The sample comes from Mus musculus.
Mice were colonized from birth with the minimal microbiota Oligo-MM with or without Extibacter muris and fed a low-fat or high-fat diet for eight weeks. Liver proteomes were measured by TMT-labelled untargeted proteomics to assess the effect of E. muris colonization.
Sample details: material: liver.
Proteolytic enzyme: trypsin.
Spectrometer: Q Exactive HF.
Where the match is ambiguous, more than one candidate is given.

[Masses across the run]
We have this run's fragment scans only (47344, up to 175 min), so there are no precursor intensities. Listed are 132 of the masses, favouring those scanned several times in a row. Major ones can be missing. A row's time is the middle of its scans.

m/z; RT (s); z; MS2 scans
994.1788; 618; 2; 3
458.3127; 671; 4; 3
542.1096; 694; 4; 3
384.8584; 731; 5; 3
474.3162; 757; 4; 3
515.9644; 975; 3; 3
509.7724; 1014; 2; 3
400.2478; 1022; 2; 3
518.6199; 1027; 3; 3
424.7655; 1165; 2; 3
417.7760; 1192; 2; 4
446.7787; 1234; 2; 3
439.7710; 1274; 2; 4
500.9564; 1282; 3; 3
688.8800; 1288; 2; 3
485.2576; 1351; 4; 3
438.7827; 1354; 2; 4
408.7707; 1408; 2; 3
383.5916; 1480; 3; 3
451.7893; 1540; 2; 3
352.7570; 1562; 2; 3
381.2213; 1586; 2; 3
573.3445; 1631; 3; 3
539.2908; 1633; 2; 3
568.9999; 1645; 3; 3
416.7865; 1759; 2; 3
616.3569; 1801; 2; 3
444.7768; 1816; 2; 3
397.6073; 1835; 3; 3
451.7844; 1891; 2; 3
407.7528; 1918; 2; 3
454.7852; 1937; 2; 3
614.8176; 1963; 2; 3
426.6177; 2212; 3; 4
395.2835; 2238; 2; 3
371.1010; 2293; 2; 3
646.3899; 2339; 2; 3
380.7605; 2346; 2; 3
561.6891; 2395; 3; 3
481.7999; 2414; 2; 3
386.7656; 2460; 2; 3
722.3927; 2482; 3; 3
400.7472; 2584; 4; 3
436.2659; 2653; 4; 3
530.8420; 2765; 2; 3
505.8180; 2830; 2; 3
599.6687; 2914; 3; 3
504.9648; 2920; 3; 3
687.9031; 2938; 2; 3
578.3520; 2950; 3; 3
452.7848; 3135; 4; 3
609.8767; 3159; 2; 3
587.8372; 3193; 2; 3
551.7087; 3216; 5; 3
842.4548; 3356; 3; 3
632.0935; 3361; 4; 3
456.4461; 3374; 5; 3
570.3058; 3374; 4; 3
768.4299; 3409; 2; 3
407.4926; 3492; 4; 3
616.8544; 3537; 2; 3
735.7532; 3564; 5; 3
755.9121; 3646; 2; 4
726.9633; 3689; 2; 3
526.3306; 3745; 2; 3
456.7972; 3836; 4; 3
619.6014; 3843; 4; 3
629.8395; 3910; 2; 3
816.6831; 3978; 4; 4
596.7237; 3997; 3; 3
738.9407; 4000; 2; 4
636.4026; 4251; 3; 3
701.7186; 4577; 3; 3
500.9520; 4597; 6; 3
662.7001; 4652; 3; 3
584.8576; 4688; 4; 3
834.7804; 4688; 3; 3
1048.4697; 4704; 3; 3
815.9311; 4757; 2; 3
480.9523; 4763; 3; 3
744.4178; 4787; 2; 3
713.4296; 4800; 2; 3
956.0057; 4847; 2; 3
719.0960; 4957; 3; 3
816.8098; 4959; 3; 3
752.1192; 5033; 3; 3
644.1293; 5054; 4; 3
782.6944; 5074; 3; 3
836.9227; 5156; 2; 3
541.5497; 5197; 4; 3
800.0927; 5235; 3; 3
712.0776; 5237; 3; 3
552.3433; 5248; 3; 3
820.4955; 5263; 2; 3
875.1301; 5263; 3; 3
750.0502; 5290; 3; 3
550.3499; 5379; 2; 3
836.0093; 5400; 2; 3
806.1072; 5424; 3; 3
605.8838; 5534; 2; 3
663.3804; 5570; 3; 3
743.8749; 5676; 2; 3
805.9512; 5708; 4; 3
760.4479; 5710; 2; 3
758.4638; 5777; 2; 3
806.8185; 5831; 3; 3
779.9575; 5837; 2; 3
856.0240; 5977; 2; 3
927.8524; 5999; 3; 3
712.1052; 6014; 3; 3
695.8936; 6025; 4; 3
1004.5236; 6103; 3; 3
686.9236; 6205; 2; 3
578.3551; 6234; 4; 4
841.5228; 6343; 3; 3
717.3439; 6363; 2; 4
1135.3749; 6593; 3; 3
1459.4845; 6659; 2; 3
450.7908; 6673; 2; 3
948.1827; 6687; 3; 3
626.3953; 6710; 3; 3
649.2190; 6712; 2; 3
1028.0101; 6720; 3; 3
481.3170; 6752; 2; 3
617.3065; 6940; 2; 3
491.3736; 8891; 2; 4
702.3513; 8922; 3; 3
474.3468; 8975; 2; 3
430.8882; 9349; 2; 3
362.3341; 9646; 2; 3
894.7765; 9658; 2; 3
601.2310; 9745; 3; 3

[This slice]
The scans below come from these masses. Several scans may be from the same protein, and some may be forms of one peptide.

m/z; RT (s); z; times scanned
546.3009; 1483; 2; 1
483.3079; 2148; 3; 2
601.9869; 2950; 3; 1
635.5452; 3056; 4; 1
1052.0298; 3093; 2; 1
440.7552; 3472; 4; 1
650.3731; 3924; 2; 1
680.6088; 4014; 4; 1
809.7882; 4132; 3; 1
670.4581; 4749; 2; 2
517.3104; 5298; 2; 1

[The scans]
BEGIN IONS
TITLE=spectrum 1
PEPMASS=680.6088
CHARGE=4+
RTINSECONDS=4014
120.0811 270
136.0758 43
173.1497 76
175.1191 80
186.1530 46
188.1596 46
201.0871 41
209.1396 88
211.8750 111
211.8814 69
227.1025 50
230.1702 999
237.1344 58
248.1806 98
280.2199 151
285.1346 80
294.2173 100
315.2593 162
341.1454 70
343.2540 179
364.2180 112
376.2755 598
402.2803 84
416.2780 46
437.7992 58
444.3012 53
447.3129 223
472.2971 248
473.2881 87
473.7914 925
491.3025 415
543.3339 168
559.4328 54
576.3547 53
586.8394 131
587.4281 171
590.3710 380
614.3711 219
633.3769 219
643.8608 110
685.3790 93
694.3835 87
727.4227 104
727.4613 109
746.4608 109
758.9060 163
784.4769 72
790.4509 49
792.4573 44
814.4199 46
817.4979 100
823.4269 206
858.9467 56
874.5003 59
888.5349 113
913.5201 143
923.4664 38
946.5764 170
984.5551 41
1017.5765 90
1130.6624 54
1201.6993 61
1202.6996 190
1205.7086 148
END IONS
Match: [+229.1629]-K[+229.1629]PFDPENTEEAEFHVDK[+229.1629]
Est. probability: 0.99
Source protein: Alpha-1-antitrypsin 1-2 (Serpina1b, P22599)
Fragment ions:
120.0811: F immonium
201.0871: EA internal
209.1396: HV-CO internal
227.1025: PE internal
230.1702: cleaved tag
237.1344: HV internal
285.1346: FH internal
294.2173: b1 2+
341.1454: PEN internal
364.2180: y4 2+
376.2755: y1
416.2780: b3 2+
473.2881: y2-H2O
473.7914: b4 2+
491.3025: y2
559.4328: a1
586.8394: b6 2+
587.4281: b1
590.3710: y3
643.8608: b7 2+
685.3790: b8-H2O 2+
694.3835: b8 2+
727.4227: y4
758.9060: b9 2+
814.4199: b10-H2O 2+
823.4269: b10 2+
858.9467: b11 2+
874.5003: y5
923.4664: b12 2+
946.5764: b4
Probable second peptide in the scan: [+229.1629]-LEAALGEAK[+229.1629] (2+), giving y2 447.3129, b2 472.2971, b3 543.3339, y3 576.3547, b4 614.3711, y4 633.3769, y5 746.4608, b6 784.4769, y6 817.4979, y7 888.5349, b7 913.5201, b8 984.5551, y8 1017.5765

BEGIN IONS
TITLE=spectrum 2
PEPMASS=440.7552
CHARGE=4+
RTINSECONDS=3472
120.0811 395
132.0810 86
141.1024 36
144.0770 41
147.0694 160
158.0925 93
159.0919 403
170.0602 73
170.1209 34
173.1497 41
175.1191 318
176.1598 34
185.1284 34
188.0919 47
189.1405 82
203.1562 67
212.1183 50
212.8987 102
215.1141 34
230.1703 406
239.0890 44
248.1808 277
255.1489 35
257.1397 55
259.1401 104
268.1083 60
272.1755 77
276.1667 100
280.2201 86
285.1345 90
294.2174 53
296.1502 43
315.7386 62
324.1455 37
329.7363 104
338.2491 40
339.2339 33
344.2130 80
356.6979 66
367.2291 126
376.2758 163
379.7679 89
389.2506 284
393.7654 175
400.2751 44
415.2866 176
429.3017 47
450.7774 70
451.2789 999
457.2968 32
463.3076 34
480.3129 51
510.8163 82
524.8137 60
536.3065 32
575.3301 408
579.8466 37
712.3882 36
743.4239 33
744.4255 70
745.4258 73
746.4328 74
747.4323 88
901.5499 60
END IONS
Match: [+229.1629]-K[+229.1629]AQDFHWLTR
Est. probability: 0.99
Source protein: 2-hydroxyacyl-CoA lyase 1 (Hacl1, Q9QXE0)
Fragment ions:
120.0811: F immonium
158.0925: y1-NH3
159.0919: W immonium
175.1191: y1
230.1703: cleaved tag
257.1397: FH-CO internal
259.1401: y2-NH3
276.1667: y2
285.1345: FH internal
294.2174: b1 2+
296.1502: HW-CO internal
324.1455: HW internal
329.7363: b2 2+
356.6979: y5 2+
389.2506: y3
393.7654: b3 2+
451.2789: b4 2+
524.8137: b5 2+
575.3301: y4
712.3882: y5
901.5499: b4

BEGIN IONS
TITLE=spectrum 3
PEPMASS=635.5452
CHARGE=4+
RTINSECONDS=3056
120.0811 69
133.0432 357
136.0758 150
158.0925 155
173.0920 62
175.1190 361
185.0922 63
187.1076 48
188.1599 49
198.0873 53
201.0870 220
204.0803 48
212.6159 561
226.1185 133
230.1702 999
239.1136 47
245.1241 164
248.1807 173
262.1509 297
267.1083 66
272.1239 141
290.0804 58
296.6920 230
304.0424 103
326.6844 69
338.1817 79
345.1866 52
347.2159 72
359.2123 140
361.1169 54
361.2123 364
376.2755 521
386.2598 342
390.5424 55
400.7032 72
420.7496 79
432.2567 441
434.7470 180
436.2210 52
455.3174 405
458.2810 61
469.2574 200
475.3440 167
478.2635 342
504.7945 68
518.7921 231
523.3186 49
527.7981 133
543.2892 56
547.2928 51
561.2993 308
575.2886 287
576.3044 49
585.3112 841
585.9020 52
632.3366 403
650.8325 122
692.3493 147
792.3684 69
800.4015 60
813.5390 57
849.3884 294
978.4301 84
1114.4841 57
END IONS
Match: PK[+229.1629]HEFSVDMTC[+57.0215]EGC[+57.0215]AEAVSR
Est. probability: 0.99
Source protein: Copper transport protein ATOX1 (Atox1, O08997)
Fragment ions:
120.0811: F immonium
133.0432: C(cam) immonium
158.0925: y1-NH3
173.0920: AE-CO internal
175.1190: y1
187.1076: SV internal
201.0870: AE internal
230.1702: cleaved tag
239.1136: HE-CO internal
245.1241: y2-NH3
262.1509: y2
267.1083: HE internal
272.1239: AEA internal
290.0804: C[+57.0215]E internal
296.6920: b3 2+
361.1169: C[+57.0215]AE internal
390.5424: b8 3+
432.2567: y4
434.7470: b5 2+
455.3174: b2
469.2574: b6-H2O 2+
478.2635: b6 2+
518.7921: b7-H2O 2+
527.7981: b7 2+
543.2892: y5-H2O
561.2993: y5
576.3044: b8-H2O 2+
585.3112: b8 2+
632.3366: y6
650.8325: b9 2+
692.3493: b10-H2O 2+
792.3684: y7
849.3884: y8
978.4301: y9

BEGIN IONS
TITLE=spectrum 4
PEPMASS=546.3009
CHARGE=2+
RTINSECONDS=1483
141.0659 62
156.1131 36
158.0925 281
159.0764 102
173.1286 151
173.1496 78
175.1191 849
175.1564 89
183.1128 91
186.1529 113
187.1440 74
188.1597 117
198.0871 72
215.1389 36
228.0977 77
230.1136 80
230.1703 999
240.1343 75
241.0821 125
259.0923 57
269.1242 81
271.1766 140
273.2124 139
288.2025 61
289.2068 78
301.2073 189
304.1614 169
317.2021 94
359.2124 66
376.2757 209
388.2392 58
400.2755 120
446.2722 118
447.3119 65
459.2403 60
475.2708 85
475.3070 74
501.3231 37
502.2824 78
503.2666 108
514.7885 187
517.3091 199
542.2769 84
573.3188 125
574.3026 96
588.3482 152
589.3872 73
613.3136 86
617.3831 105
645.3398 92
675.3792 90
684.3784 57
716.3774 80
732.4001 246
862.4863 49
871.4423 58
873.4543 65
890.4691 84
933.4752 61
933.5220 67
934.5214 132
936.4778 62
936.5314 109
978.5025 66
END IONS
Match: [+229.1629]-AVTSAEER
Est. probability: 0.75
Alternative assignments: something unlisted (prob. 0.25)
Source protein: A-kinase anchor protein 12 (Akap12, Q9WTQ5), if the peptide is right
Fragment ions:
158.0925: y1-NH3
175.1191: y1
230.1703: cleaved tag
273.2124: a1
301.2073: b1
304.1614: y2
400.2755: b2
501.3231: b3

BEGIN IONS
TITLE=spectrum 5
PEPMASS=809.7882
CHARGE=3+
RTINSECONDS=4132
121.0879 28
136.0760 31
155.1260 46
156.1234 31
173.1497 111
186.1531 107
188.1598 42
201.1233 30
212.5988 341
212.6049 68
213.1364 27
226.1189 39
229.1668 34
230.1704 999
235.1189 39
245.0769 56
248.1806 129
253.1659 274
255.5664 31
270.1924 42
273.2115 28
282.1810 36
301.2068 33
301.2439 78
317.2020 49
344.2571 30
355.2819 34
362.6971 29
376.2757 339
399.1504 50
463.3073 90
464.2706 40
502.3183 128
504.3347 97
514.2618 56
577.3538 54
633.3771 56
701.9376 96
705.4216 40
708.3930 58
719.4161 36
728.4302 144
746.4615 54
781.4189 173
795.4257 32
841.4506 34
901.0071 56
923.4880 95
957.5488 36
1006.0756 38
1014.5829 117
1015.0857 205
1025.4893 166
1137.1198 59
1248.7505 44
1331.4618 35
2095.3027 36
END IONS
Match: EDLRLPEGDLGK[+229.1629]EIEQK[+229.1629]
Est. probability: 0.99
Source protein: Eukaryotic translation initiation factor 5A-1 (Eif5a, P63242)
Fragment ions:
230.1704: cleaved tag
245.0769: b2
376.2757: y1
399.1504: PEGD internal
504.3347: y2
514.2618: b4
633.3771: y3
701.9376: y8 2+
728.4302: y15 3+
746.4615: y4
841.4506: b13 2+
901.0071: y12 2+
957.5488: y13 2+
1025.4893: b9

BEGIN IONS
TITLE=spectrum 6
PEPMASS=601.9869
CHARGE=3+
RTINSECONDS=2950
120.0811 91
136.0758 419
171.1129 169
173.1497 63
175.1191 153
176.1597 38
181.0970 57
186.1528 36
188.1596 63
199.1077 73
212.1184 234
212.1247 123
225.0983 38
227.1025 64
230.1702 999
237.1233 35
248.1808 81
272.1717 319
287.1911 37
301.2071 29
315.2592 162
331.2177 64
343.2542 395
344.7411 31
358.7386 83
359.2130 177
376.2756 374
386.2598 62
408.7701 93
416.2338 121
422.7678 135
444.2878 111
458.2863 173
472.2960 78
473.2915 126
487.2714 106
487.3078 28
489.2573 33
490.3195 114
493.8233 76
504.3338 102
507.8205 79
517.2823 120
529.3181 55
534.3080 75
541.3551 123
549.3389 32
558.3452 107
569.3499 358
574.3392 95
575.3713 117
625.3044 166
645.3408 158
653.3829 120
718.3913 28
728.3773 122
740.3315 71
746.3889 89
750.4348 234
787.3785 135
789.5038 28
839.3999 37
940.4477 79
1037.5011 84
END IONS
Match: [+229.1629]-IPEPTPTVDSHEPR
Est. probability: 0.99
Source protein: Jupiter microtubule associated homolog 2 (Jpt2, Q6PGH2)
Fragment ions:
175.1191: y1
230.1702: cleaved tag
272.1717: y2
315.2592: a1
343.2542: b1
541.3551: a3
569.3499: b3
625.3044: y5
740.3315: y6
839.3999: y7
940.4477: y8
1037.5011: y9

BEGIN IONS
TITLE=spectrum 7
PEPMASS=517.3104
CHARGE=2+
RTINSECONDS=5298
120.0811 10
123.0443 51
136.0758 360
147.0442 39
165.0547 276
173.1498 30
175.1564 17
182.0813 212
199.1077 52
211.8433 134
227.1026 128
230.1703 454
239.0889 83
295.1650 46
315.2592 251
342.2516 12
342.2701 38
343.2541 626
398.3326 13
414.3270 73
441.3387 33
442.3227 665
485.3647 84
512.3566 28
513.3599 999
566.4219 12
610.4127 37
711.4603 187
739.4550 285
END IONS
Match: [+229.1629]-IVAPELY
Est. probability: 0.99
Source protein: Electron transfer flavoprotein subunit alpha, mitochondrial (Etfa, Q99LC5)
Fragment ions:
136.0758: Y immonium
182.0813: y1
199.1077: PE-CO internal
227.1026: PE internal
230.1703: cleaved tag
295.1650: y2
315.2592: a1
343.2541: b1
414.3270: a2
442.3227: b2
485.3647: a3
513.3599: b3
610.4127: b4
711.4603: a5
739.4550: b5

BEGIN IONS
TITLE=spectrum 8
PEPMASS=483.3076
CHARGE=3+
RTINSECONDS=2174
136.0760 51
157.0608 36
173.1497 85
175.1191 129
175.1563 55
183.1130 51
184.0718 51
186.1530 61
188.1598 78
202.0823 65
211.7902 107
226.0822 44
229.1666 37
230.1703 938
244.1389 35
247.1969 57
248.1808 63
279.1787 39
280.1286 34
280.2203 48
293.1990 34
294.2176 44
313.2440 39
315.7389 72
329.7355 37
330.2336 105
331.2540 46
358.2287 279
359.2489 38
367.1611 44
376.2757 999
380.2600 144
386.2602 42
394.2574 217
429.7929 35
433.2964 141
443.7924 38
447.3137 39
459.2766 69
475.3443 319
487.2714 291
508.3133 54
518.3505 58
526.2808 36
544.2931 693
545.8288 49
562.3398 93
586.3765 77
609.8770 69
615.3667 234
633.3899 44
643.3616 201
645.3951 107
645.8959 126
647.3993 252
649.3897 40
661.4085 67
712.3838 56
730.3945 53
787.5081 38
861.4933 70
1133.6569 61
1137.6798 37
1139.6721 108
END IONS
Match: [+229.1629]-K[+229.1629]AEVEGK[+229.1629]
Est. probability: 0.99
Source protein: Heterogeneous nuclear ribonucleoprotein U (Hnrnpu, Q8VEK3)
Fragment ions:
230.1703: cleaved tag
294.2176: b1 2+
329.7355: b2 2+
359.2489: y1-NH3
376.2757: y1
394.2574: b3 2+
433.2964: y2
443.7924: b4 2+
508.3133: b5 2+
562.3398: y3
661.4085: y4
787.5081: b3
861.4933: y6

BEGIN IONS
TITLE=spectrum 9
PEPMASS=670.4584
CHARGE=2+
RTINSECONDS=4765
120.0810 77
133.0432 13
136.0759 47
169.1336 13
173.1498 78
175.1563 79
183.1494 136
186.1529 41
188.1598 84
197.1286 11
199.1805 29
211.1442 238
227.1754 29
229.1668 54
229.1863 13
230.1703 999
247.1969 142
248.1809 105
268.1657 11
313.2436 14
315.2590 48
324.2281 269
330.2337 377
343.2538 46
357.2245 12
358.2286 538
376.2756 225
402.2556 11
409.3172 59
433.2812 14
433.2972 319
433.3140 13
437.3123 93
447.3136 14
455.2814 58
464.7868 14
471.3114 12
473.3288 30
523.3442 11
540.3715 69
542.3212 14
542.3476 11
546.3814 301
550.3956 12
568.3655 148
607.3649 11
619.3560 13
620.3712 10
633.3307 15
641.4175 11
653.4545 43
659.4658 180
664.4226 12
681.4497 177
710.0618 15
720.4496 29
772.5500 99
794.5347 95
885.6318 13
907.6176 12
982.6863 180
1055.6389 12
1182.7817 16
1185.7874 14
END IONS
Match: [+229.1629]-QPLLIIGK[+229.1629]
Est. probability: 0.99
Source protein: 2-hydroxyacyl-CoA lyase 1 (Hacl1, Q9QXE0)
Fragment ions:
183.1494: PL-CO internal
199.1805: LL-CO internal
211.1442: PL internal
227.1754: LL internal
230.1703: cleaved tag
324.2281: PLL internal
330.2337: y4 2+
358.2286: b1
376.2756: y1
433.2972: y2
437.3123: PLLI internal
455.2814: b2
540.3715: a3
546.3814: y3
550.3956: PLLII internal
568.3655: b3
653.4545: a4
659.4658: y4
664.4226: b4-NH3
681.4497: b4
772.5500: y5
794.5347: b5
885.6318: y6
907.6176: b6
982.6863: y7

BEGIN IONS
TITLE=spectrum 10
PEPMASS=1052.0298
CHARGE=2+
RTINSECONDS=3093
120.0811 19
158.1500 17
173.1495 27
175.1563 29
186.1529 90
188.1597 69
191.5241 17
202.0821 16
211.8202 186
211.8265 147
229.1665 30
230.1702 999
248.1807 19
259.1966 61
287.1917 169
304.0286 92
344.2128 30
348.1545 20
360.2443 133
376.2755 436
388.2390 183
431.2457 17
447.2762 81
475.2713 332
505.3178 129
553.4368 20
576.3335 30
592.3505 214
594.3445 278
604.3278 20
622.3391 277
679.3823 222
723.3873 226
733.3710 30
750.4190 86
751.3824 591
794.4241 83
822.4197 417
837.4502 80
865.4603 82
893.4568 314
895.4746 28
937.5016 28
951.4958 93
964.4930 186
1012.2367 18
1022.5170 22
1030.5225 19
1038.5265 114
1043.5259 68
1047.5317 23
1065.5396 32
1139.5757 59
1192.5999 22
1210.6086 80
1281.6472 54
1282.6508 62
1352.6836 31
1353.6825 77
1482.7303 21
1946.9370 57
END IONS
Match: [+229.1629]-GTSFEAAATSGGSASSEK[+229.1629]
Est. probability: 0.99
Source protein: Electron transfer flavoprotein subunit alpha, mitochondrial (Etfa, Q99LC5)
Fragment ions:
120.0811: F immonium
202.0821: SGG internal
230.1702: cleaved tag
259.1966: a1
287.1917: b1
348.1545: FEA internal
360.2443: a2
376.2755: y1
388.2390: b2
447.2762: a3
475.2713: b3
505.3178: y2
592.3505: y3
594.3445: a4
604.3278: b4-H2O
622.3391: b4
679.3823: y4
723.3873: a5
733.3710: b5-H2O
750.4190: y5
751.3824: b5
794.4241: a6
822.4197: b6
837.4502: y6
865.4603: a7
893.4568: b7
951.4958: y8
964.4930: b8
1038.5265: y9
1043.5259: prec-NH3 2+
1047.5317: b9-H2O
1065.5396: b9
1139.5757: y10
1192.5999: y11-H2O
1210.6086: y11
1281.6472: y12
1282.6508: y12 iso1
1352.6836: y13

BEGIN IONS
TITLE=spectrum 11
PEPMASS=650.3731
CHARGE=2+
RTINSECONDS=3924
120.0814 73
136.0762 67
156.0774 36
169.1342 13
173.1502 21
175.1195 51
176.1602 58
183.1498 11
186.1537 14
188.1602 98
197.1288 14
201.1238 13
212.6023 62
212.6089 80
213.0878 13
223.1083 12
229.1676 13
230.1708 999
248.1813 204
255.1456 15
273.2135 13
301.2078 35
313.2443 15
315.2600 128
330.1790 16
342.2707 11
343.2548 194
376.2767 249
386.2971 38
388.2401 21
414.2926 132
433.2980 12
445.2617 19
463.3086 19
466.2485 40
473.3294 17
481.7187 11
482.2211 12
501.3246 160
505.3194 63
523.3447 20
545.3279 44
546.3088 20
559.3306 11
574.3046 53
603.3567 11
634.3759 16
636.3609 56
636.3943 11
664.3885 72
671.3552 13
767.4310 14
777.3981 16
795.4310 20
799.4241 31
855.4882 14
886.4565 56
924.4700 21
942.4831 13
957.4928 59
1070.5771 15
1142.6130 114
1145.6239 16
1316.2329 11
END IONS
Match: [+229.1629]-LASYMEK[+229.1629]
Est. probability: 0.99
Source protein: Keratin, type I cuticular Ha1 (Krt31, Q61765) (or a close relative), a common contaminant
Fragment ions:
136.0762: Y immonium
230.1708: cleaved tag
315.2600: a1
343.2548: b1
376.2767: y1
386.2971: a2
414.2926: b2
473.3294: a3
501.3246: b3
505.3194: y2
636.3609: y3
636.3943: a4
664.3885: b4
767.4310: a5
795.4310: b5
799.4241: y4
886.4565: y5
924.4700: b6
957.4928: y6

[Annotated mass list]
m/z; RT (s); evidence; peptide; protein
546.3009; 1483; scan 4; [+229.1629]-AVTSAEER (uncertain); Akap12, if the peptide is right
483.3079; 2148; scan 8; [+229.1629]-K[+229.1629]AEVEGK[+229.1629]; Hnrnpu
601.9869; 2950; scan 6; [+229.1629]-IPEPTPTVDSHEPR; Jpt2
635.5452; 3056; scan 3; PK[+229.1629]HEFSVDMTC[+57.0215]EGC[+57.0215]AEAVSR; Atox1
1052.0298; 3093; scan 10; [+229.1629]-GTSFEAAATSGGSASSEK[+229.1629]; Etfa
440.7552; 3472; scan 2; [+229.1629]-K[+229.1629]AQDFHWLTR; Hacl1
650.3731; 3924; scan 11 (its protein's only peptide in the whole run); [+229.1629]-LASYMEK[+229.1629]; Krt31 (or a close relative), a contaminant (rests on one peptide)
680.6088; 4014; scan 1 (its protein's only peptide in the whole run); [+229.1629]-K[+229.1629]PFDPENTEEAEFHVDK[+229.1629]; Serpina1b (rests on one peptide)
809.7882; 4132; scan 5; EDLRLPEGDLGK[+229.1629]EIEQK[+229.1629]; Eif5a
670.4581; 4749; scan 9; [+229.1629]-QPLLIIGK[+229.1629]; Hacl1
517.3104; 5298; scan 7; [+229.1629]-IVAPELY; Etfa

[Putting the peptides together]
- Scans 2 and 9: 2 peptides of 2-hydroxyacyl-CoA lyase 1 (Hacl1, Q9QXE0). These scans cover residues 218-225 and 569-578 of its 581 residues.
- Scans 7 and 10: 2 peptides of Electron transfer flavoprotein subunit alpha, mitochondrial (Etfa, Q99LC5). These scans cover residues 170-187 and 269-275 of its 333 residues.